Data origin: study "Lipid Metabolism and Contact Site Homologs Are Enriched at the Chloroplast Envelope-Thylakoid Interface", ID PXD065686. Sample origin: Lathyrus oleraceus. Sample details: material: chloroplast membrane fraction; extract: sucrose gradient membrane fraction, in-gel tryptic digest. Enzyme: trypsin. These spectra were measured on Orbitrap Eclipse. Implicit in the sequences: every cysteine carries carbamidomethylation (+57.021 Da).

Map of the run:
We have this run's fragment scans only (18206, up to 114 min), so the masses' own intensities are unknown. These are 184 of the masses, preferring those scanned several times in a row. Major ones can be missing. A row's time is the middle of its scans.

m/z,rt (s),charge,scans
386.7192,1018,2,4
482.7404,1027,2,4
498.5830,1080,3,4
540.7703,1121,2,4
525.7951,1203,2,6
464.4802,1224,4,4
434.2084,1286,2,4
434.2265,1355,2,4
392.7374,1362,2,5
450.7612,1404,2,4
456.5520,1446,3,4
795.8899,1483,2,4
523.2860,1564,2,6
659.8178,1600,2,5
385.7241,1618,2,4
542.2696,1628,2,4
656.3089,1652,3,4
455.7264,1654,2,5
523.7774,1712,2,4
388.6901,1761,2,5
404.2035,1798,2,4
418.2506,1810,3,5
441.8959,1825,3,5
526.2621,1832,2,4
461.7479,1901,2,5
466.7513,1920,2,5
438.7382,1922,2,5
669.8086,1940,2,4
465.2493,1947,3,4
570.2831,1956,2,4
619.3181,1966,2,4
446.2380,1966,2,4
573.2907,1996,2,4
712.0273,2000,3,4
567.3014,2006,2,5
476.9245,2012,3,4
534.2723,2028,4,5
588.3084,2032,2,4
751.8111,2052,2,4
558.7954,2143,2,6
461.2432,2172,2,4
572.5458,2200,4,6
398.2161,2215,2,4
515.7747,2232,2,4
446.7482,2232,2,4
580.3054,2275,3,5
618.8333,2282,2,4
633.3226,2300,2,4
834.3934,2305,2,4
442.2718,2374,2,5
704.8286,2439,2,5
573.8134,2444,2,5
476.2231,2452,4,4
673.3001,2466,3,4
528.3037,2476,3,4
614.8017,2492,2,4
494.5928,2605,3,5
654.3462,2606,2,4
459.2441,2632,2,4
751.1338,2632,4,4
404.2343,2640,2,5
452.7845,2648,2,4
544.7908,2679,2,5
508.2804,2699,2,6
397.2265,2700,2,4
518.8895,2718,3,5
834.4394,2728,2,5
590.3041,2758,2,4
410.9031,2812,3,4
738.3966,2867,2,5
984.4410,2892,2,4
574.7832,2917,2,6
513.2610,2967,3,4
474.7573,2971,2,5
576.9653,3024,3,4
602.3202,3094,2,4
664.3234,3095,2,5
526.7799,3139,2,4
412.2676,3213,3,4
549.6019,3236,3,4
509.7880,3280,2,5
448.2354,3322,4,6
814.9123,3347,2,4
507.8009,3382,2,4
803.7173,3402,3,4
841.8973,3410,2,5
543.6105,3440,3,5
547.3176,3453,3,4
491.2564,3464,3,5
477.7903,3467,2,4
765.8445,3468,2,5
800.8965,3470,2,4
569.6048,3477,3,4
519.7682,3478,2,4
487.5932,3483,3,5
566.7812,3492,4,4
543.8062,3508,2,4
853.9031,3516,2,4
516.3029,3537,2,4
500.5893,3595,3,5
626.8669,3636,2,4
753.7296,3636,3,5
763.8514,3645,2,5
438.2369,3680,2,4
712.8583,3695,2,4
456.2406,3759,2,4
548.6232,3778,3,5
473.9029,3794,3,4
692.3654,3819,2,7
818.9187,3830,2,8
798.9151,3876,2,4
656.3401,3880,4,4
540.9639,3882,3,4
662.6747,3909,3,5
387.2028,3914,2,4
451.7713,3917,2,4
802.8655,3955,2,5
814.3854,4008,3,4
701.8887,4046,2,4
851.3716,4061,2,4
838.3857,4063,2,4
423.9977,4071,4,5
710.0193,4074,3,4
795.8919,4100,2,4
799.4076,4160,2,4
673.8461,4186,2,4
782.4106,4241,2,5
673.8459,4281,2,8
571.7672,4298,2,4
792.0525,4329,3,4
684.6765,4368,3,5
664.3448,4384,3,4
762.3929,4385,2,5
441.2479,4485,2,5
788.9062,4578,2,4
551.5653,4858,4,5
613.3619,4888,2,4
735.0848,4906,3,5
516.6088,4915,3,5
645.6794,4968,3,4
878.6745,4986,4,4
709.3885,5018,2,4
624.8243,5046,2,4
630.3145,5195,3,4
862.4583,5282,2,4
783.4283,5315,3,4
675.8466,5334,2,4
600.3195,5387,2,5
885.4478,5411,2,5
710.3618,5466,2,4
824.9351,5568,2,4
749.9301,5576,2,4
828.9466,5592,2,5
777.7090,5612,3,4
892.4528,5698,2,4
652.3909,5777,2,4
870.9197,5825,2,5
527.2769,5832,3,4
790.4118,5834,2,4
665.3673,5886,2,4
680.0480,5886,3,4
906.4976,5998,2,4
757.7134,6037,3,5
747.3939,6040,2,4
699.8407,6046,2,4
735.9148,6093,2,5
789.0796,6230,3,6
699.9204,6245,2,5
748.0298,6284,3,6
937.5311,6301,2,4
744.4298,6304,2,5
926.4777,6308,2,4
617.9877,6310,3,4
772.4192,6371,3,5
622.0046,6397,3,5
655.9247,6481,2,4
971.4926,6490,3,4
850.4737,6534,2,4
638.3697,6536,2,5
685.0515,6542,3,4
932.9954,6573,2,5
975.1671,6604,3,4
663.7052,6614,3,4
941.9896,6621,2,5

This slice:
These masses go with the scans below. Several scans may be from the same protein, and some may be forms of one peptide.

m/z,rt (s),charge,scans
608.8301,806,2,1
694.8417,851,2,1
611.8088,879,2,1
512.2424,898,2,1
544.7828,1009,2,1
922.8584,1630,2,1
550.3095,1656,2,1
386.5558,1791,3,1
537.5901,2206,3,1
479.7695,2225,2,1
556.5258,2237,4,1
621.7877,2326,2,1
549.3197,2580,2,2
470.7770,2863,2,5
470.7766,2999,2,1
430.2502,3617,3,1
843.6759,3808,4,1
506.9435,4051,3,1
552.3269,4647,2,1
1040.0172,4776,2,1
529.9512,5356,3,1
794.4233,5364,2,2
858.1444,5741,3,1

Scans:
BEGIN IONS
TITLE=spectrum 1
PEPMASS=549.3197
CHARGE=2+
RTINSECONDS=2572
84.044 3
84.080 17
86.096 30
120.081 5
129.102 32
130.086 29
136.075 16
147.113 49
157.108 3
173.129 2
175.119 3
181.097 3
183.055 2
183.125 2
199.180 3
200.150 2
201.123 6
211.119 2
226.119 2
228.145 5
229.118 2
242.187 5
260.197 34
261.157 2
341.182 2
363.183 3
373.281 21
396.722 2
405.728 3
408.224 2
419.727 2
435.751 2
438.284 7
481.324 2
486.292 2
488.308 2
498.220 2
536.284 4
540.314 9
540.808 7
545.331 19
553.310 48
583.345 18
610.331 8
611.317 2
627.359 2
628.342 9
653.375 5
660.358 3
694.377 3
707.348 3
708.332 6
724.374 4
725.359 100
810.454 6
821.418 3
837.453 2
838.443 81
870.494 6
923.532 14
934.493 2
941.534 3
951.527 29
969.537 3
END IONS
Best hit: RAPIDGN(deam)LLK, almost certain, 99%
Peak annotations: immonium K-NH3 = 84.080 | immonium L/I = 86.096 | y1-H2O = 129.102 | y1-NH3 = 130.086 | y1 = 147.113 | a2 = 200.150 | internal-ID-CO = 201.123 | b2-NH3 = 211.119 | b2 = 228.145 | internal-ID = 229.118 | y2-H2O = 242.187 | y2 = 260.197 | b7^2 = 363.183 | y3 = 373.281 | b8^2 = 419.727 | y8^2 = 435.751 | b4 = 438.284 | y4 = 488.308 | internal-PIDGN(deam) = 498.220 | b5-NH3 = 536.284 | precursor-H2O^2 = 540.314 | precursor-NH3^2 = 540.808 | y5 = 545.331 | b5 = 553.310 | b6 = 610.331 | y6 = 660.358 | b7-H2O = 707.348 | b7-NH3 = 708.332 | b7 = 725.359 | b8-NH3 = 821.418 | b8 = 838.443 | y8 = 870.494 | a9 = 923.532 | b9-NH3 = 934.493 | y9 = 941.534 | b9 = 951.527

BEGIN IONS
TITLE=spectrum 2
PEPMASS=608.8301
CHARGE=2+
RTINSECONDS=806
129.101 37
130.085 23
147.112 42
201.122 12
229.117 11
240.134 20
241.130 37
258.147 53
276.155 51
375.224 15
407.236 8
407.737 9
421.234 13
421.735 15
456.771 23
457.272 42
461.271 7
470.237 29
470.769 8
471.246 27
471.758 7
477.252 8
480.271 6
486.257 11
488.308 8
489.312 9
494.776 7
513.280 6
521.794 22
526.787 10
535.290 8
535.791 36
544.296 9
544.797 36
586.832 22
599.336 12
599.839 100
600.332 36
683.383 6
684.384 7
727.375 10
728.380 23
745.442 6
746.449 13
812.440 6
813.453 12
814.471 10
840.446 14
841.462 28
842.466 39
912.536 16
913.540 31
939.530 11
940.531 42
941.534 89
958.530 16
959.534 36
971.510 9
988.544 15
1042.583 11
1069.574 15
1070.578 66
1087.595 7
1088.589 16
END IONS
Best hit: VENSNLVGEKK, highly likely, 85% / something unlisted, less likely, 15%
Peak annotations: y1-H2O = 129.101 | y1-NH3 = 130.085 | y1 = 147.112 | a2 = 201.122 | b2 = 229.117 | y4 = 461.271 | y9-NH3^2 = 486.257 | y9^2 = 494.776 | y9-NH3 = 971.510 | y9 = 988.544
Likely interfering peptide: TRPDKELVEK (2+, m/z 607.84): y2 = 276.155 | y3 = 375.224 | b4 = 470.237 | y4 = 488.308 | b6 = 727.375 | y6 = 745.442 | b8 = 939.530

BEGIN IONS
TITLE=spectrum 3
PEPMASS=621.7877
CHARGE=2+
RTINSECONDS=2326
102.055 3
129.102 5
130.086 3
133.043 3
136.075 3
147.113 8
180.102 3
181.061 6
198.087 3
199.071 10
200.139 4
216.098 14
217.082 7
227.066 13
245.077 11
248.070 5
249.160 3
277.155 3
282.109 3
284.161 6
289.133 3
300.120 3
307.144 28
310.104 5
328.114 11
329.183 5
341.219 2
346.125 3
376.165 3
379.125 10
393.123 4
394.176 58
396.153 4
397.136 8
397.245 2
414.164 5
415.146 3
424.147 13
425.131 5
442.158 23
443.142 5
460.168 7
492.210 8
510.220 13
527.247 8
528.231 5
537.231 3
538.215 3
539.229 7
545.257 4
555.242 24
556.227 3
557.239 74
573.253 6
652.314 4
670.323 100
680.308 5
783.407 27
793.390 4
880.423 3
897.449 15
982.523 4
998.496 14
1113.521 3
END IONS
Best hit: EDTNILYSCK, almost certain, 99%
Peak annotations: a1 = 102.055 | y1-H2O = 129.102 | y1-NH3 = 130.086 | immonium C(cam) = 133.043 | immonium Y = 136.075 | y1 = 147.113 | internal-TN-H2O = 198.087 | internal-TN = 216.098 | a2 = 217.082 | b2-H2O = 227.066 | b2 = 245.077 | internal-SC = 248.070 | internal-LY-CO = 249.160 | internal-LY = 277.155 | y2-H2O = 289.133 | y2 = 307.144 | b3-H2O = 328.114 | internal-TNI = 329.183 | internal-NIL = 341.219 | b3 = 346.125 | y3-H2O = 376.165 | y3 = 394.176 | b4-H2O = 442.158 | b4-NH3 = 443.142 | b4 = 460.168 | y4-H2O = 539.229 | a5 = 545.257 | b5-H2O = 555.242 | b5-NH3 = 556.227 | y4 = 557.239 | b5 = 573.253 | y5-H2O = 652.314 | y5 = 670.323 | y6 = 783.407 | y7-NH3 = 880.423 | y7 = 897.449 | y8 = 998.496 | y9 = 1113.521

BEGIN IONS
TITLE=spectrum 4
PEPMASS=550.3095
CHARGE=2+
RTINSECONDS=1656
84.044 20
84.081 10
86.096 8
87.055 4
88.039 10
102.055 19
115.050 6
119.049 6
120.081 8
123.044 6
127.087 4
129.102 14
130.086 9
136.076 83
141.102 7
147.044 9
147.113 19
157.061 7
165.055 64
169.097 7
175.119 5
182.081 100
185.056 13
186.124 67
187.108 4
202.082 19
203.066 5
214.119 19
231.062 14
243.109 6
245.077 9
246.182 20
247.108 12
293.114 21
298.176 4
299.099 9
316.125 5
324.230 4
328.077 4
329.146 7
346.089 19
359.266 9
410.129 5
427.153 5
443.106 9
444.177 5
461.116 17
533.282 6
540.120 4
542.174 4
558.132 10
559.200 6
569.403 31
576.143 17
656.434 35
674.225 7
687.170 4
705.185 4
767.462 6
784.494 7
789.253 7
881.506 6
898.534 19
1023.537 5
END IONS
Best hit: SNNQSPLIVK, almost certain, 99%
Peak annotations: immonium Q-NH3 = 84.044 | immonium K-NH3 = 84.081 | immonium L/I = 86.096 | immonium N = 87.055 | y1-H2O = 129.102 | y1-NH3 = 130.086 | y1 = 147.113 | b2-NH3 = 185.056 | b2 = 202.082 | y2 = 246.182 | internal-SPL = 298.176 | b3-NH3 = 299.099 | b3 = 316.125 | internal-PLI = 324.230 | y3 = 359.266 | b4-NH3 = 427.153 | y5 = 569.403 | y6 = 656.434 | y7-NH3 = 767.462 | y7 = 784.494 | y8-NH3 = 881.506 | y8 = 898.534

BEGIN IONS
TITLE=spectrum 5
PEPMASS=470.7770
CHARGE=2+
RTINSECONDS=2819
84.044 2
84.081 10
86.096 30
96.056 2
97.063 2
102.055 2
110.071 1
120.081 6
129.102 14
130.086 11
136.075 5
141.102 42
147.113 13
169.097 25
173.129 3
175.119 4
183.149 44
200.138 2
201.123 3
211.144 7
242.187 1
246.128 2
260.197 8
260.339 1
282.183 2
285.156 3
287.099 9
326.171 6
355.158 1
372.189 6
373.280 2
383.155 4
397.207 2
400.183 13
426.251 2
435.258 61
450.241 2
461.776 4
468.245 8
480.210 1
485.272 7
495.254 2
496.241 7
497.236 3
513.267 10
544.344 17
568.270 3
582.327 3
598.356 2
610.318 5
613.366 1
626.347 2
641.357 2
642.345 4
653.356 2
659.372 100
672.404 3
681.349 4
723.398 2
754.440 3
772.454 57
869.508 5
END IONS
Compared with scan 1, this peptide measures about 157.09 Da lighter. Recurring here: scan 1's y1, y2 and y3. Shifted by that mass: scan 1's b7 to 568.270 (b6 here), b8 to 681.349 (b7 here).
Best hit: APIDGNLLK, almost certain, 99%
Peak annotations: immonium K-NH3 = 84.081 | immonium L/I = 86.096 | y1-H2O = 129.102 | y1-NH3 = 130.086 | a2 = 141.102 | y1 = 147.113 | b2 = 169.097 | internal-PI-CO = 183.149 | internal-PI = 211.144 | y2-H2O = 242.187 | y2 = 260.197 | b3 = 282.183 | internal-GNL = 285.156 | internal-DGN = 287.099 | internal-PID = 326.171 | y3 = 373.280 | b4 = 397.207 | internal-IDGN = 400.183 | y8-H2O^2 = 426.251 | y8^2 = 435.258 | internal-PIDGN = 497.236 | y5 = 544.344 | b6 = 568.270 | internal-PIDGNL = 610.318 | y6-H2O = 641.357 | y6-NH3 = 642.345 | a7 = 653.356 | y6 = 659.372 | b7 = 681.349 | y7-H2O = 754.440 | y7 = 772.454 | y8 = 869.508

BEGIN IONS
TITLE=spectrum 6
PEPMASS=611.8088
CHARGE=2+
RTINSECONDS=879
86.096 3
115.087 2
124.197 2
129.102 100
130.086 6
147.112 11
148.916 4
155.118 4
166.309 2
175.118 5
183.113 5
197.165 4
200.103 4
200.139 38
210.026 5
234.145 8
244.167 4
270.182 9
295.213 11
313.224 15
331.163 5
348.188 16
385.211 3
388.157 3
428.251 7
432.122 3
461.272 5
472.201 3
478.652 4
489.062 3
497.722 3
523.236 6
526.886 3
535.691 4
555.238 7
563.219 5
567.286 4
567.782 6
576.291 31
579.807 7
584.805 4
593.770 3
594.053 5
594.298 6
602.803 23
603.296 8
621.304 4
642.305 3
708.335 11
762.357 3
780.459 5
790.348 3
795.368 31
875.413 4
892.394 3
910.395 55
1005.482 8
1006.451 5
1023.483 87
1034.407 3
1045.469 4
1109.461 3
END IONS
Best hit: AKLDSSCINSK, almost certain, 99%
Peak annotations: immonium L/I = 86.096 | y1-H2O = 129.102 | y1-NH3 = 130.086 | y1 = 147.112 | b2-NH3 = 183.113 | b2 = 200.139 | y2 = 234.145 | b3-H2O = 295.213 | b3 = 313.224 | y3-NH3 = 331.163 | y3 = 348.188 | b4 = 428.251 | y4 = 461.272 | y10-H2O^2 = 567.286 | y10-NH3^2 = 567.782 | y10^2 = 576.291 | precursor-H2O^2 = 602.803 | precursor-NH3^2 = 603.296 | y5 = 621.304 | y6 = 708.335 | y7 = 795.368 | y8 = 910.395 | y9-NH3 = 1006.451 | y9 = 1023.483

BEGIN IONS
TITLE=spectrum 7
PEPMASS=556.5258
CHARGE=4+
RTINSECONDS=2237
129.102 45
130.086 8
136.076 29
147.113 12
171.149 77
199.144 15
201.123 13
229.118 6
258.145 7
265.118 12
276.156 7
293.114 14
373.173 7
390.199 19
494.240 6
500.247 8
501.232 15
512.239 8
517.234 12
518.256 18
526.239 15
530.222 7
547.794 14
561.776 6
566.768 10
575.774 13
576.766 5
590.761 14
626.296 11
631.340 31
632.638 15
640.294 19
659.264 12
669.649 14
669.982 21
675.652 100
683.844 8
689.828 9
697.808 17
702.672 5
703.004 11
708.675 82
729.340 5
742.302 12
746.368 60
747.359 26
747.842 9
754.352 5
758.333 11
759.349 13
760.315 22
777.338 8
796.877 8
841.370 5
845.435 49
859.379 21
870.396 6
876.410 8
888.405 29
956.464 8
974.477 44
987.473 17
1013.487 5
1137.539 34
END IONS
Best hit: VVEERDETKYEVDLQNEK, almost certain, 99%
Peak annotations: y1-H2O = 129.102 | y1-NH3 = 130.086 | immonium Y = 136.076 | y1 = 147.113 | a2 = 171.149 | b2 = 199.144 | internal-VE-CO = 201.123 | internal-VE = 229.118 | y2-H2O = 258.145 | internal-YE-CO = 265.118 | y2 = 276.156 | internal-YE = 293.114 | y3-NH3 = 373.173 | y3 = 390.199 | y4-H2O = 500.247 | y4-NH3 = 501.232 | y4 = 518.256 | internal-EERD = 530.222 | y5 = 631.340 | y15^3 = 632.638 | y16^3 = 675.652 | y11^2 = 683.844 | b11^2 = 689.828 | y17^3 = 708.675 | y6-NH3 = 729.340 | y6 = 746.368 | b13^2 = 796.877 | y7 = 845.435 | y8-H2O = 956.464 | y8 = 974.477 | y9 = 1137.539

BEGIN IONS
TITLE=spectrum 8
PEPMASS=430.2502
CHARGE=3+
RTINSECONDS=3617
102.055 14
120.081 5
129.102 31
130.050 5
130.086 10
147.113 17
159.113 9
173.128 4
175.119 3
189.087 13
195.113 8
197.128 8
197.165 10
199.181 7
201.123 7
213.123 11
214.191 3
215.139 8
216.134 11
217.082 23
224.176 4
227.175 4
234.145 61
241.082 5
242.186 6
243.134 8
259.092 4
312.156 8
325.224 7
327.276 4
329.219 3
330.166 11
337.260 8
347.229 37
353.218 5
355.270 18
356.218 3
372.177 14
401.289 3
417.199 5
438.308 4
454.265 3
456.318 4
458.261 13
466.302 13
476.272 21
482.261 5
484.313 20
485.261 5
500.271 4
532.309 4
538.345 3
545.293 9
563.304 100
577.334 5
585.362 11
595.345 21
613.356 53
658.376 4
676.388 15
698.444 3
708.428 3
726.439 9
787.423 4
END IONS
Best hit: KLIEELSELSK, almost certain, 99%
Peak annotations: immonium E = 102.055 | y1-H2O = 129.102 | y1-NH3 = 130.086 | y1 = 147.113 | internal-LS-CO = 173.128 | internal-SE-CO = 189.087 | internal-LI-CO = 199.181 | internal-LS = 201.123 | a2 = 214.191 | internal-IE-CO = 215.139 | y2-H2O = 216.134 | internal-SE = 217.082 | b2-H2O = 224.176 | internal-LI = 227.175 | y2 = 234.145 | internal-EE-H2O = 241.082 | b2 = 242.186 | internal-IE = 243.134 | internal-EE = 259.092 | internal-ELS-H2O = 312.156 | a3 = 327.276 | y3-H2O = 329.219 | internal-ELS = 330.166 | b3-H2O = 337.260 | y3 = 347.229 | b3 = 355.270 | internal-LIE = 356.218 | internal-IEE = 372.177 | internal-SELS = 417.199 | a4 = 456.318 | y4-H2O = 458.261 | b4-H2O = 466.302 | y4 = 476.272 | b4 = 484.313 | internal-LIEE = 485.261 | y5-H2O = 545.293 | y5 = 563.304 | a5 = 585.362 | b5-H2O = 595.345 | b5 = 613.356 | y6-H2O = 658.376 | y6 = 676.388 | a6 = 698.444 | b6-H2O = 708.428 | b6 = 726.439 | y7-H2O = 787.423

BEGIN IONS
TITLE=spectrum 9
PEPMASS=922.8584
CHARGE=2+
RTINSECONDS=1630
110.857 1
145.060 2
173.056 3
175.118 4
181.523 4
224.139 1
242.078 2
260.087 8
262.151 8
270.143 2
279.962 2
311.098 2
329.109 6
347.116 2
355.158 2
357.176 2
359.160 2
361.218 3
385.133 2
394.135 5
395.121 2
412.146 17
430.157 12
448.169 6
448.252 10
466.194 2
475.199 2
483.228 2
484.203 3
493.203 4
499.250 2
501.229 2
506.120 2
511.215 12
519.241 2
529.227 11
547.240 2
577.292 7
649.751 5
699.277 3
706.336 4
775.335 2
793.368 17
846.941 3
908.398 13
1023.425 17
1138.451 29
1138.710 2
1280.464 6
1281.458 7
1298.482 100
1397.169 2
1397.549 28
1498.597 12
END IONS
Best hit: N(deam)GSSTVCDDDSEESVSR, almost certain, 99%
Peak annotations: a2 = 145.060 | b2 = 173.056 | y1 = 175.118 | b3-H2O = 242.078 | b3 = 260.087 | y2 = 262.151 | b4-H2O = 329.109 | b4 = 347.116 | y3 = 361.218 | b5-H2O = 430.157 | b5 = 448.169 | y4 = 448.252 | internal-CDDD = 506.120 | a6 = 519.241 | b6-H2O = 529.227 | b6 = 547.240 | y5 = 577.292 | y11^2 = 649.751 | y12^2 = 699.277 | y6 = 706.336 | y7 = 793.368 | y8 = 908.398 | y9 = 1023.425 | y10 = 1138.451 | y11-H2O = 1280.464 | y11-NH3 = 1281.458 | y11 = 1298.482 | y12 = 1397.549 | y13 = 1498.597

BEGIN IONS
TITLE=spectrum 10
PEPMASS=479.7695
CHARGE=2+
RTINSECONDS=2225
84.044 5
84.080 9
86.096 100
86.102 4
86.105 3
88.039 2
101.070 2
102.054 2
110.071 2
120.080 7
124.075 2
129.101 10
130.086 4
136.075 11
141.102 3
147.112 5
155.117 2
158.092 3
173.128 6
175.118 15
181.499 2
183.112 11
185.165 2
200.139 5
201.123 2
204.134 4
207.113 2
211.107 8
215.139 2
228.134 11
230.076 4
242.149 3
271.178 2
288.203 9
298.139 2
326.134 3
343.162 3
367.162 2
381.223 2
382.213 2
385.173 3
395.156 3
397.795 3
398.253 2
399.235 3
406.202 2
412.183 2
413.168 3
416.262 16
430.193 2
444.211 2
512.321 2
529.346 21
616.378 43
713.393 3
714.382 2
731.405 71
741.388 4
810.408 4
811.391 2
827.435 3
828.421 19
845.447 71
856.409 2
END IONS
Best hit: INDSLQLR, almost certain, 99%
Peak annotations: immonium Q-NH3 = 84.044 | immonium L/I = 86.096 | immonium D = 88.039 | immonium Q = 101.070 | y1-NH3 = 158.092 | internal-SL-CO = 173.128 | y1 = 175.118 | internal-SL-H2O = 183.112 | a2 = 200.139 | internal-SL = 201.123 | b2-NH3 = 211.107 | b2 = 228.134 | internal-ND = 230.076 | internal-LQ = 242.149 | y2-NH3 = 271.178 | y2 = 288.203 | b3-NH3 = 326.134 | b3 = 343.162 | y3-H2O = 398.253 | y3-NH3 = 399.235 | b4-H2O = 412.183 | b4-NH3 = 413.168 | y3 = 416.262 | b4 = 430.193 | internal-DSLQ = 444.211 | y4-NH3 = 512.321 | y4 = 529.346 | y5 = 616.378 | y6-H2O = 713.393 | y6-NH3 = 714.382 | y6 = 731.405 | y7-H2O = 827.435 | y7-NH3 = 828.421 | y7 = 845.447

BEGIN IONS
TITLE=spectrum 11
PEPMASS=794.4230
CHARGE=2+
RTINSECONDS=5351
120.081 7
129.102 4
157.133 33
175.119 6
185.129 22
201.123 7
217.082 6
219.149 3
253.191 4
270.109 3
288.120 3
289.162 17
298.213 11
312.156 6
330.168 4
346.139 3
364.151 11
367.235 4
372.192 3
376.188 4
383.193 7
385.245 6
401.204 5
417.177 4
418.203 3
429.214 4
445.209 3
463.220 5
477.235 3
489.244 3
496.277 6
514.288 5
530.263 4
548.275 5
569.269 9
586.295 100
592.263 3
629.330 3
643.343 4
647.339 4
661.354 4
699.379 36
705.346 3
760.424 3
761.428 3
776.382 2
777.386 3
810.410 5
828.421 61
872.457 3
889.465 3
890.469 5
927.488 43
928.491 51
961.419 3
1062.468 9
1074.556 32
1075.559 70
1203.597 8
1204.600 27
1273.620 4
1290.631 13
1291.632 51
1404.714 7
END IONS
Best hit: ALLSEFVEIPAENR, almost certain, 99%
Peak annotations: immonium F = 120.081 | a2 = 157.133 | y1 = 175.119 | b2 = 185.129 | internal-LS = 201.123 | internal-SE = 217.082 | y2 = 289.162 | b3 = 298.213 | internal-LSE-H2O = 312.156 | internal-LSE = 330.168 | internal-SEF-H2O = 346.139 | internal-SEF = 364.151 | b4-H2O = 367.235 | internal-EFV = 376.188 | b4 = 385.245 | y3 = 418.203 | internal-SEFV = 463.220 | internal-LSEF = 477.235 | y4 = 489.244 | b5-H2O = 496.277 | b5 = 514.288 | y5-NH3 = 569.269 | y5 = 586.295 | b6-H2O = 643.343 | b6 = 661.354 | y6 = 699.379 | b7 = 760.424 | y7-H2O = 810.410 | y7 = 828.421 | b8 = 889.465 | y8 = 927.488 | y9 = 1074.556 | y10 = 1203.597 | y11-NH3 = 1273.620 | y11 = 1290.631

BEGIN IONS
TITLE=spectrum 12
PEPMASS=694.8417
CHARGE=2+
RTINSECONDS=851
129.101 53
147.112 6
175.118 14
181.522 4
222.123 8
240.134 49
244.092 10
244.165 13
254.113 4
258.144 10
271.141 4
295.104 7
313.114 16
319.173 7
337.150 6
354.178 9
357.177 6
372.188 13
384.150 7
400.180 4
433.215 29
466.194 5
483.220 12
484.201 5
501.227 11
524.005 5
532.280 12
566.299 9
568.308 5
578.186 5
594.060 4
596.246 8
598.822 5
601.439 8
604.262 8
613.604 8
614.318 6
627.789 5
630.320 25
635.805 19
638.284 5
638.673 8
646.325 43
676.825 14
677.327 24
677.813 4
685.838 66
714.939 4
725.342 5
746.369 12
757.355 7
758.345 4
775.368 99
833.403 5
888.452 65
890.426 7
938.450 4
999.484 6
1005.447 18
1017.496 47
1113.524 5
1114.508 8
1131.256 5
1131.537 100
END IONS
Best hit: EKNEIENVNGSR, almost certain, 99%
Peak annotations: y1 = 175.118 | b2-H2O = 240.134 | internal-NE = 244.092 | b2 = 258.144 | internal-VNG = 271.141 | y3 = 319.173 | b3-H2O = 354.178 | internal-NEI = 357.177 | b3 = 372.188 | y4 = 433.215 | b4-H2O = 483.220 | b4-NH3 = 484.201 | b4 = 501.227 | y5 = 532.280 | b5 = 614.318 | y11^2 = 630.320 | y6 = 646.325 | precursor-H2O^2 = 685.838 | b6-H2O = 725.342 | y7-H2O = 757.355 | y7-NH3 = 758.345 | y7 = 775.368 | y8 = 888.452 | b8-H2O = 938.450 | y9-H2O = 999.484 | y9 = 1017.496 | y10-H2O = 1113.524 | y10-NH3 = 1114.508 | y10 = 1131.537

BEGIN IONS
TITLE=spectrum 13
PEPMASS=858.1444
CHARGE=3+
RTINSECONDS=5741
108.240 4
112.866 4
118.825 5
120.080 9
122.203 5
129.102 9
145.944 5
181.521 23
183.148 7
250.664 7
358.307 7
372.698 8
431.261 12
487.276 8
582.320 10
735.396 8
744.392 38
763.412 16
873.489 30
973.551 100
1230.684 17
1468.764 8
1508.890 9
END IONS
Best hit: YKPVQSAVPGTTLGSIPINAFLGGGK, about even, 60% / something unlisted, about even, 40%
Peak annotations: immonium F = 120.080 | y1-H2O = 129.102 | y5 = 431.261 | y10^2 = 487.276 | b15-NH3^2 = 735.396 | y8 = 763.412 | b8 = 873.489 | y10 = 973.551 | y13 = 1230.684 | b15-H2O = 1468.764

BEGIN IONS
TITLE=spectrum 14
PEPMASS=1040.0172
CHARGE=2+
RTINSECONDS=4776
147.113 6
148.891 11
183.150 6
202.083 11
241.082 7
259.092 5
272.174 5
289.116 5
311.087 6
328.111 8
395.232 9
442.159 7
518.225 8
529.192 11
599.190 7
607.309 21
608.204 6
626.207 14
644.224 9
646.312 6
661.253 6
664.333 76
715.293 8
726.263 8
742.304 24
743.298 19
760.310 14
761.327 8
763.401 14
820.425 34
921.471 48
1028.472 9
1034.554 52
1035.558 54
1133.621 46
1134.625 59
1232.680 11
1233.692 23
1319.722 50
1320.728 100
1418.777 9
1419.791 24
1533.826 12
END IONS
Best hit: EESNSNVSVVITGVGPDFTK, almost certain, 99%
Peak annotations: y1 = 147.113 | internal-SN = 202.083 | b2-H2O = 241.082 | b2 = 259.092 | internal-SNS = 289.116 | b3-H2O = 328.111 | y3 = 395.232 | b4-H2O = 442.159 | b5-H2O = 529.192 | y5 = 607.309 | b6-NH3 = 644.224 | y6-H2O = 646.312 | b6 = 661.253 | y6 = 664.333 | b7-H2O = 742.304 | b7 = 760.310 | y7 = 763.401 | y8 = 820.425 | y9 = 921.471 | y10 = 1034.554 | y10 iso1 = 1035.558 | y11 = 1133.621 | y11 iso1 = 1134.625 | y12 = 1232.680 | y13 = 1319.722 | y14 = 1418.777

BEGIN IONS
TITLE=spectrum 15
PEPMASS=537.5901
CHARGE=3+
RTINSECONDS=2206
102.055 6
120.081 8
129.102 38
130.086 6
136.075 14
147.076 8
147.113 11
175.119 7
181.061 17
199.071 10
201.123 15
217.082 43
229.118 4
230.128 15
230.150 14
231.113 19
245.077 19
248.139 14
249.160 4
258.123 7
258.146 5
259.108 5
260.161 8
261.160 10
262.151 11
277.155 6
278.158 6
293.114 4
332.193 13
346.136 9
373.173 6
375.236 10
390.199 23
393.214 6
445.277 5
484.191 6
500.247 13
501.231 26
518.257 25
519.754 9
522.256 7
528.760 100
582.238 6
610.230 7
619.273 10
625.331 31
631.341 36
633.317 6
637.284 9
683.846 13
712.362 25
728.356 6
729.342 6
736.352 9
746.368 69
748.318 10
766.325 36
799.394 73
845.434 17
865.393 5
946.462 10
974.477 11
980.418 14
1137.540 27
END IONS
Against scan 7, this peptide measures about 612.33 Da lighter. Recurring here: that scan's y3, y4, y5, y6, y7, y8, y9 and y11^2.
Best hit: DETKYEVDLQNEK, almost certain, 99%
Peak annotations: immonium E = 102.055 | y1-H2O = 129.102 | y1-NH3 = 130.086 | immonium Y = 136.075 | y1 = 147.113 | internal-EV-CO = 201.123 | a2 = 217.082 | internal-EV = 229.118 | internal-TK = 230.150 | b2 = 245.077 | y2-H2O = 258.146 | internal-YE = 293.114 | y3-NH3 = 373.173 | y3 = 390.199 | internal-TKY = 393.214 | y4-H2O = 500.247 | y4-NH3 = 501.231 | y4 = 518.257 | internal-ETKY = 522.256 | b5-H2O = 619.273 | y5 = 631.341 | y10^2 = 633.317 | b5 = 637.284 | y11^2 = 683.846 | y6-H2O = 728.356 | y6-NH3 = 729.342 | y6 = 746.368 | b6-H2O = 748.318 | b6 = 766.325 | y7 = 845.434 | b7 = 865.393 | y8 = 974.477 | b8 = 980.418 | y9 = 1137.540
Likely interfering peptide: QFSSSYLSR (2+, m/z 537.76): y1 = 175.119 | y2 = 262.151 | y3 = 375.236 | y5 = 625.331 | y6 = 712.362 | y7 = 799.394 | y8 = 946.462

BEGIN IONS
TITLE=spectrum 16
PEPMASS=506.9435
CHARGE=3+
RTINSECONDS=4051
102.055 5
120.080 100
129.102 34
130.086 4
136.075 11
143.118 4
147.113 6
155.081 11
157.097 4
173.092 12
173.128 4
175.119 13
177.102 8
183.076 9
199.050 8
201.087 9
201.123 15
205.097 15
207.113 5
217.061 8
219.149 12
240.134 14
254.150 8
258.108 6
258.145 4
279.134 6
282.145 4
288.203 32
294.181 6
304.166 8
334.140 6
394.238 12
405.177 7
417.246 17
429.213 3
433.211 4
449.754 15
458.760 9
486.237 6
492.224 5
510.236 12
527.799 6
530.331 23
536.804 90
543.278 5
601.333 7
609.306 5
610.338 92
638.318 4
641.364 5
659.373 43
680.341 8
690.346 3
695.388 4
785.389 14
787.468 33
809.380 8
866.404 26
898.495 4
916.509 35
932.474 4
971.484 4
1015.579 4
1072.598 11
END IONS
Best hit: EAVFGVEKEIEIR, almost certain, 99%
Peak annotations: a1 = 102.055 | immonium F = 120.080 | internal-GV-CO = 129.102 | internal-GV = 157.097 | a2 = 173.092 | y1 = 175.119 | internal-FG-CO = 177.102 | b2-H2O = 183.076 | b2 = 201.087 | internal-FG = 205.097 | internal-EK-H2O = 240.134 | internal-EK = 258.145 | b3-H2O = 282.145 | y2 = 288.203 | internal-VFG = 304.166 | y6^2 = 394.238 | y3 = 417.246 | b4-H2O = 429.213 | internal-FGVE = 433.211 | y7-H2O^2 = 449.754 | y7^2 = 458.760 | b5-H2O = 486.237 | y9-H2O^2 = 527.799 | y4 = 530.331 | y9^2 = 536.804 | b10-NH3^2 = 543.278 | y10-H2O^2 = 601.333 | y10^2 = 610.338 | y5-H2O = 641.364 | y5 = 659.373 | y12^2 = 695.388 | y6 = 787.468 | y7-H2O = 898.495 | y7 = 916.509 | b9-H2O = 971.484 | y8 = 1015.579 | y9 = 1072.598

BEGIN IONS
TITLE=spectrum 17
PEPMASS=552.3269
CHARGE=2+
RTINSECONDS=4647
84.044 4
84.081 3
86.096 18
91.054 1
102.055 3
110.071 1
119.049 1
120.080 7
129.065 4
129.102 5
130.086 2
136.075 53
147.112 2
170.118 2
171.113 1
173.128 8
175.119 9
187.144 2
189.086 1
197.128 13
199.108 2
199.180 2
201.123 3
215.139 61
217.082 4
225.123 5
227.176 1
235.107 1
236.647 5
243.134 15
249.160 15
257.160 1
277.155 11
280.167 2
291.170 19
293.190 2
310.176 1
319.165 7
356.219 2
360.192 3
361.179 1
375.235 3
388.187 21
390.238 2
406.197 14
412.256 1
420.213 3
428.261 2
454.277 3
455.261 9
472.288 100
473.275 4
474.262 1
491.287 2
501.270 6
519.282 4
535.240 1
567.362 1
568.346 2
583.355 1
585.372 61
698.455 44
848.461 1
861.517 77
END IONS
Best hit: EIYLLPTVR, almost certain, 99%
Peak annotations: immonium E-H2O = 84.044 | immonium L/I = 86.096 | a1 = 102.055 | immonium Y = 136.075 | internal-PT-CO = 171.113 | internal-TV-CO = 173.128 | y1 = 175.119 | internal-PT = 199.108 | internal-LL-CO = 199.180 | internal-TV = 201.123 | a2 = 215.139 | b2-H2O = 225.123 | internal-LL = 227.176 | y4^2 = 236.647 | b2 = 243.134 | internal-IY-CO = 249.160 | y2-NH3 = 257.160 | internal-IY = 277.155 | y5^2 = 293.190 | y3 = 375.235 | b3-H2O = 388.187 | internal-IYL = 390.238 | b3 = 406.197 | y4-H2O = 454.277 | y4-NH3 = 455.261 | y4 = 472.288 | a4 = 491.287 | b4-H2O = 501.270 | b4 = 519.282 | y5-H2O = 567.362 | y5-NH3 = 568.346 | y5 = 585.372 | y6 = 698.455 | y7 = 861.517

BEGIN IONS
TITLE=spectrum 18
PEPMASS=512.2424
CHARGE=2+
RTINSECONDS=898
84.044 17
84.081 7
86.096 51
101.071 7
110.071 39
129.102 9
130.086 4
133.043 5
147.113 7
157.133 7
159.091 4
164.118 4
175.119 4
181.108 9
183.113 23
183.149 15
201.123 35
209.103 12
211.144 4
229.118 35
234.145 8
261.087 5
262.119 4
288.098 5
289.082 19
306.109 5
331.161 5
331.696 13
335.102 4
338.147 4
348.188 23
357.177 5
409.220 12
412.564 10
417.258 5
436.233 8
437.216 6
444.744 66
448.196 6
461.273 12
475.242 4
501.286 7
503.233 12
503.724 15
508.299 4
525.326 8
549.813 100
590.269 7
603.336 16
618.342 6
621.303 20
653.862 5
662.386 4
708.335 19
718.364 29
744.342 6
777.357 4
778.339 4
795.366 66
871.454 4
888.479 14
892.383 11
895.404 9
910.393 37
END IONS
Compared with scan 6, the neutral mass is about 199.13 Da lighter. Recurring here: scan 6's y1, y2, y3, y4, y5, y6, y7 and y8. Shifted by that mass: scan 6's b4 to 229.118 (b2 here).
Best hit: LDSSCINSK, almost certain, 99%
Peak annotations: immonium K-NH3 = 84.081 | immonium L/I = 86.096 | y1-H2O = 129.102 | y1-NH3 = 130.086 | immonium C(cam) = 133.043 | y1 = 147.113 | a2 = 201.123 | b2 = 229.118 | y2 = 234.145 | y3-NH3 = 331.161 | internal-SSC = 335.102 | y3 = 348.188 | y4 = 461.273 | precursor-H2O^2 = 503.233 | precursor-NH3^2 = 503.724 | y5 = 621.303 | y6 = 708.335 | y7-H2O = 777.357 | y7-NH3 = 778.339 | y7 = 795.366 | y8-H2O = 892.383 | y8 = 910.393
Likely interfering peptide: VEAHPIPEHPRPR (3+, m/z 512.28): y1 = 175.119 | b4 = 437.216 | y4 = 525.326 | y5 = 662.386 | y7 = 888.479

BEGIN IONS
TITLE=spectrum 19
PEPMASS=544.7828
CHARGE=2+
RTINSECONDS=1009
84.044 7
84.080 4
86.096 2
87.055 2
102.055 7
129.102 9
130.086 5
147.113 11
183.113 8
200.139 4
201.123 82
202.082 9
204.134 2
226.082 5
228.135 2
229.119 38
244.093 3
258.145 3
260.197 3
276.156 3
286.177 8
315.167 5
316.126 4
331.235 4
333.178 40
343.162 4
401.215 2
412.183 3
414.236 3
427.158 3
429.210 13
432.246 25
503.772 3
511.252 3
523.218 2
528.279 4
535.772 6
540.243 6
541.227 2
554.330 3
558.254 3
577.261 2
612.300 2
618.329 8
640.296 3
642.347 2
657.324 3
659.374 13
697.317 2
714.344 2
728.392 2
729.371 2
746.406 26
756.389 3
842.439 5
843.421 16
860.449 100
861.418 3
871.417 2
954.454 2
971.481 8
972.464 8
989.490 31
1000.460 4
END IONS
Against scan 2, this peptide measures about 128.09 Da lighter. Recurring here: that scan's b2 and y1. Shifted by that mass: scan 2's y4 to 333.178 (y3 here), y9 to 860.449 (y8 here).
Best hit: VENSNLVGEK, almost certain, 99%
Peak annotations: immonium E-H2O = 84.044 | immonium K-NH3 = 84.080 | immonium L/I = 86.096 | immonium N = 87.055 | immonium E = 102.055 | y1-H2O = 129.102 | y1-NH3 = 130.086 | y1 = 147.113 | internal-NL-CO = 200.139 | a2 = 201.123 | internal-NS = 202.082 | internal-EN-H2O = 226.082 | internal-NL = 228.135 | b2 = 229.119 | internal-EN = 244.093 | y2-H2O = 258.145 | y2 = 276.156 | a3 = 315.167 | internal-NSN = 316.126 | y3 = 333.178 | b3 = 343.162 | b4-H2O = 412.183 | y4-H2O = 414.236 | internal-NSNL = 429.210 | y4 = 432.246 | b6-NH3 = 640.296 | y6-NH3 = 642.347 | b6 = 657.324 | y6 = 659.374 | y7-H2O = 728.392 | y7 = 746.406 | b7 = 756.389 | y8-H2O = 842.439 | y8-NH3 = 843.421 | y8 = 860.449 | y9-H2O = 971.481 | y9-NH3 = 972.464 | y9 = 989.490

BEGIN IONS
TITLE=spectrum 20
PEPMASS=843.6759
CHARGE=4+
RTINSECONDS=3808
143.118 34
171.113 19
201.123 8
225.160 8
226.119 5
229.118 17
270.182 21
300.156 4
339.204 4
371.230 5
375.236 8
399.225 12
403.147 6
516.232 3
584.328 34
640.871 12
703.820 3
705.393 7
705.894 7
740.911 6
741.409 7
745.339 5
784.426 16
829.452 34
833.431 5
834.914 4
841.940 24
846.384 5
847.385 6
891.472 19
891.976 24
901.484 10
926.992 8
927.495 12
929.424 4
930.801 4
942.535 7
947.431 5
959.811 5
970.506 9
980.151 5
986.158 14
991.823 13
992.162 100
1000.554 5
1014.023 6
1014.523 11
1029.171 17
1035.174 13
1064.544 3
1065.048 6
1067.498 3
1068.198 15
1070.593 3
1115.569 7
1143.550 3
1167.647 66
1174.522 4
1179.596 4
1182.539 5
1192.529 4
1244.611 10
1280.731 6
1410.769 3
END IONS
Best hit: AVVEPSSSKEETTSSAVDSAELPQLPNKDISR, almost certain, 99%
Peak annotations: a2 = 143.118 | b2 = 171.113 | internal-IS = 201.123 | internal-PQ = 226.119 | internal-VE = 229.118 | b3 = 270.182 | internal-LPQ = 339.204 | a4 = 371.230 | y3 = 375.236 | b4 = 399.225 | internal-DSAE = 403.147 | y10^2 = 584.328 | y11^2 = 640.871 | y12^2 = 705.393 | y12^2 iso1 = 705.894 | y13^2 = 740.911 | y13^2 iso1 = 741.409 | y14^2 = 784.426 | y7 = 829.452 | y15-NH3^2 = 833.431 | y15^2 = 841.940 | y16^2 = 891.472 | y16^2 iso1 = 891.976 | y17^2 = 926.992 | y17^2 iso1 = 927.495 | y8 = 942.535 | y18^2 = 970.506 | y28^3 = 991.823 | y19^2 = 1014.023 | y19^2 iso1 = 1014.523 | y20^2 = 1064.544 | y20^2 iso1 = 1065.048 | y9 = 1070.593 | b11 = 1143.550 | y10 = 1167.647 | y22^2 = 1179.596 | b12 = 1244.611 | y11 = 1280.731

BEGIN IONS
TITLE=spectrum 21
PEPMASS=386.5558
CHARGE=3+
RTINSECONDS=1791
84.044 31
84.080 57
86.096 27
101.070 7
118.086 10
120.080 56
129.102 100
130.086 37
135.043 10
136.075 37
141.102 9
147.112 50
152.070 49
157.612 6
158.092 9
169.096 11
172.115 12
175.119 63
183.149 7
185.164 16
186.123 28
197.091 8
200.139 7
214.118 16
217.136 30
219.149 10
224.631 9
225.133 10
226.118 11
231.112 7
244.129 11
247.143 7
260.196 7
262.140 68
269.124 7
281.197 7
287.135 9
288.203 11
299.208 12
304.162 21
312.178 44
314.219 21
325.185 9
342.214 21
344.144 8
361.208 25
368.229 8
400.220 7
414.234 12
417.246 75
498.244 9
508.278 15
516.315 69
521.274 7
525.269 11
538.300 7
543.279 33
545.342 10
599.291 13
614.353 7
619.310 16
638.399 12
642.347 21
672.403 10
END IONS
Best hit: KAVDEVVLER, almost certain, 99%
Peak annotations: immonium E-H2O = 84.044 | immonium K-NH3 = 84.080 | immonium L/I = 86.096 | b3-H2O^2 = 141.102 | y1-NH3 = 158.092 | y1 = 175.119 | b2 = 200.139 | b3-H2O = 281.197 | y2-NH3 = 287.135 | b3 = 299.208 | y2 = 304.162 | internal-VDE = 344.144 | y3-NH3 = 400.220 | b4 = 414.234 | y3 = 417.246 | y4 = 516.315 | b5-H2O = 525.269 | b5 = 543.279 | a6 = 614.353 | b6 = 642.347

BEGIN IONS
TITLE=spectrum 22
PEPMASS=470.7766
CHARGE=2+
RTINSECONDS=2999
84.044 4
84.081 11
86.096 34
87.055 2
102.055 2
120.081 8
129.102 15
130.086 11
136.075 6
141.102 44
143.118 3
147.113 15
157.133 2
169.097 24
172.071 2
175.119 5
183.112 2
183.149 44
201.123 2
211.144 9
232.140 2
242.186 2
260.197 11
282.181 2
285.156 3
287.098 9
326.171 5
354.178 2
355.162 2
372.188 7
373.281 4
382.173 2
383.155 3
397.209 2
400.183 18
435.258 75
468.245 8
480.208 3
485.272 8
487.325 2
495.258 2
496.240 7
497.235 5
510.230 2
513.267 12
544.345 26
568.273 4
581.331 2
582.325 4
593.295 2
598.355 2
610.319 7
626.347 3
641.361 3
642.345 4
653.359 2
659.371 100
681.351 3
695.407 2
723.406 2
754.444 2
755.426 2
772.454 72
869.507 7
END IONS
Same precursor as scan 5, but 3 min later. Recurring here: scan 5's y1, y2, y3, y5, y6, y7, y8 and y8^2.
Best hit: APIDGNLLK, almost certain, 99%
Peak annotations: immonium K-NH3 = 84.081 | immonium L/I = 86.096 | immonium N = 87.055 | y1-H2O = 129.102 | y1-NH3 = 130.086 | a2 = 141.102 | y1 = 147.113 | b2 = 169.097 | internal-GN = 172.071 | internal-PI-CO = 183.149 | internal-PI = 211.144 | y2-H2O = 242.186 | y2 = 260.197 | b3 = 282.181 | internal-GNL = 285.156 | internal-DGN = 287.098 | internal-PID = 326.171 | y3 = 373.281 | b4 = 397.209 | internal-IDGN = 400.183 | y8^2 = 435.258 | y4 = 487.325 | internal-PIDGN = 497.235 | y5 = 544.345 | b6 = 568.273 | internal-PIDGNL = 610.319 | y6-H2O = 641.361 | y6-NH3 = 642.345 | a7 = 653.359 | y6 = 659.371 | b7 = 681.351 | y7-H2O = 754.444 | y7-NH3 = 755.426 | y7 = 772.454 | y8 = 869.507

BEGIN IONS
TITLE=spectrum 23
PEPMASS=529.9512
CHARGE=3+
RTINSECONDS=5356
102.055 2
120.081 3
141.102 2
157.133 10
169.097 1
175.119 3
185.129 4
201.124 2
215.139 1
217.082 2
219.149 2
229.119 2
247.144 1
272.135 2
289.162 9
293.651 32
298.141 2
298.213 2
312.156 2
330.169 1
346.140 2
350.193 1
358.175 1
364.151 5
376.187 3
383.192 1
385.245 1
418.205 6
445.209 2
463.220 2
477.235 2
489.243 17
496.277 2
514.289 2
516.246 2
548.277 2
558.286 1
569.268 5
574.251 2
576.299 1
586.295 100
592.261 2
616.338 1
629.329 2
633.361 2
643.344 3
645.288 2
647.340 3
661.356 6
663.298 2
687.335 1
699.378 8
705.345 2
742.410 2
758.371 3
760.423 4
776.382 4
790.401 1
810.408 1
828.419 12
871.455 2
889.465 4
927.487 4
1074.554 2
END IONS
Same neutral mass as scan 11, at another charge and at about the same time. Recurring here: scan 11's y2, y3, y4, y5, y6, y7, y8 and y9.
Best hit: ALLSEFVEIPAENR, almost certain, 99%
Peak annotations: immonium E = 102.055 | immonium F = 120.081 | internal-PA-CO = 141.102 | a2 = 157.133 | internal-PA = 169.097 | y1 = 175.119 | b2 = 185.129 | internal-LS = 201.124 | internal-SE = 217.082 | internal-FV-CO = 219.149 | internal-VE = 229.119 | internal-FV = 247.144 | y2-NH3 = 272.135 | y2 = 289.162 | y5^2 = 293.651 | internal-PAE = 298.141 | b3 = 298.213 | internal-SEF-H2O = 346.140 | y6^2 = 350.193 | internal-EFV-H2O = 358.175 | internal-SEF = 364.151 | internal-EFV = 376.187 | b4 = 385.245 | y3 = 418.205 | internal-SEFV = 463.220 | internal-LSEF = 477.235 | y4 = 489.243 | b5-H2O = 496.277 | b5 = 514.289 | y5-NH3 = 569.268 | y5 = 586.295 | a6 = 633.361 | b6-H2O = 643.344 | b6 = 661.356 | y6 = 699.378 | b7-H2O = 742.410 | b7 = 760.423 | y7-H2O = 810.408 | y7 = 828.419 | b8-H2O = 871.455 | b8 = 889.465 | y8 = 927.487 | y9 = 1074.554

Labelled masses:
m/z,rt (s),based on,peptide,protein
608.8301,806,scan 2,VENSNLVGEKK,Uncharacterized protein (A0A9D4WBJ9)
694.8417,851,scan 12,EKNEIENVNGSR,Uncharacterized protein (A0A9D4WBJ9)
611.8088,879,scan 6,AKLDSSCINSK,Uncharacterized protein (A0A9D4WBJ9)
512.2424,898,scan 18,LDSSCINSK,Uncharacterized protein (A0A9D4WBJ9)
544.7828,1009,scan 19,VENSNLVGEK,Uncharacterized protein (A0A9D4WBJ9)
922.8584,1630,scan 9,N(deam)GSSTVCDDDSEESVSR,Protoporphyrinogen oxidase (A0A9D4Y5T2)
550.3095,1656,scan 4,SNNQSPLIVK,Vacuolar protein sorting-associated protein 13 VPS13 adaptor binding domain-containing protein (A0A9D4XGB1)
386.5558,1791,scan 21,KAVDEVVLER,Uncharacterized protein (A0A9D4WBJ9)
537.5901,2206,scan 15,DETKYEVDLQNEK,Uncharacterized protein (A0A9D4WBJ9)
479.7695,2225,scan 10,INDSLQLR,Vacuolar protein sorting-associated protein 13 VPS13 adaptor binding domain-containing protein (A0A9D4XGB1)
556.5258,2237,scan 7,VVEERDETKYEVDLQNEK,Uncharacterized protein (A0A9D4WBJ9)
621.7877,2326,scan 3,EDTNILYSCK,Chaperone protein dnaJ A6 (A0A9D4WQT0)
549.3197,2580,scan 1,RAPIDGN(deam)LLK,"Triose phosphate/phosphate translocator, chloroplastic (P21727)"
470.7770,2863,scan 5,APIDGNLLK,"Triose phosphate/phosphate translocator, chloroplastic (P21727)"
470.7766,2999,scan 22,APIDGNLLK,"Triose phosphate/phosphate translocator, chloroplastic (P21727)"
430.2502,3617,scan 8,KLIEELSELSK,Chaperone protein dnaJ A6 (A0A9D4WQT0)
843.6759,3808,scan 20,AVVEPSSSKEETTSSAVDSAELPQLPNKDISR,"Thioredoxin-like protein HCF164, chloroplastic (A0A9D4YHQ4)"
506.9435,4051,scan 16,EAVFGVEKEIEIR,Chaperone protein dnaJ A6 (A0A9D4WQT0)
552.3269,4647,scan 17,EIYLLPTVR,Vacuolar protein sorting-associated protein 13 VPS13 adaptor binding domain-containing protein (A0A9D4XGB1)
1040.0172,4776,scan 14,EESNSNVSVVITGVGPDFTK,PsbP domain-containing protein 3 (A0A9D4WJ57)
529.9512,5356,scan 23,ALLSEFVEIPAENR,ATP-dependent zinc metalloprotease FTSH 2 (A0A9D4ZU44)
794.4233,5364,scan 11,ALLSEFVEIPAENR,ATP-dependent zinc metalloprotease FTSH 2 (A0A9D4ZU44)
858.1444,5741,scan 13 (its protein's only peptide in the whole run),YKPVQSAVPGTTLGSIPINAFLGGGK (uncertain),"Nitric oxide associated protein 1 (A0A9D5A0N9), if the peptide is right (rests on one peptide)"

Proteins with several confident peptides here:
- Scans 1, 5 and 22: 2 peptides of Triose phosphate/phosphate translocator, chloroplastic (P21727). These scans cover residues 154-163 of its 402 residues.
- Scans 2, 6, 7, 12, 15, 18, 19 and 21: 8 peptides of Uncharacterized protein (KIW84_064008, A0A9D4WBJ9). These scans cover residues 103-120, 190-201, 252-262, 406-415 and 574-584 of its 686 residues.
- Scans 3, 8 and 16: 3 peptides of Chaperone protein dnaJ A6 (KIW84_052724, A0A9D4WQT0). These scans cover residues 294-306, 429-438 and 510-520 of its 528 residues.
- Scans 4, 10 and 17: 3 peptides of Vacuolar protein sorting-associated protein 13 VPS13 adaptor binding domain-containing protein (KIW84_042736, A0A9D4XGB1). These scans cover residues 1158-1167, 2134-2142 and 2560-2567 of its 3204 residues.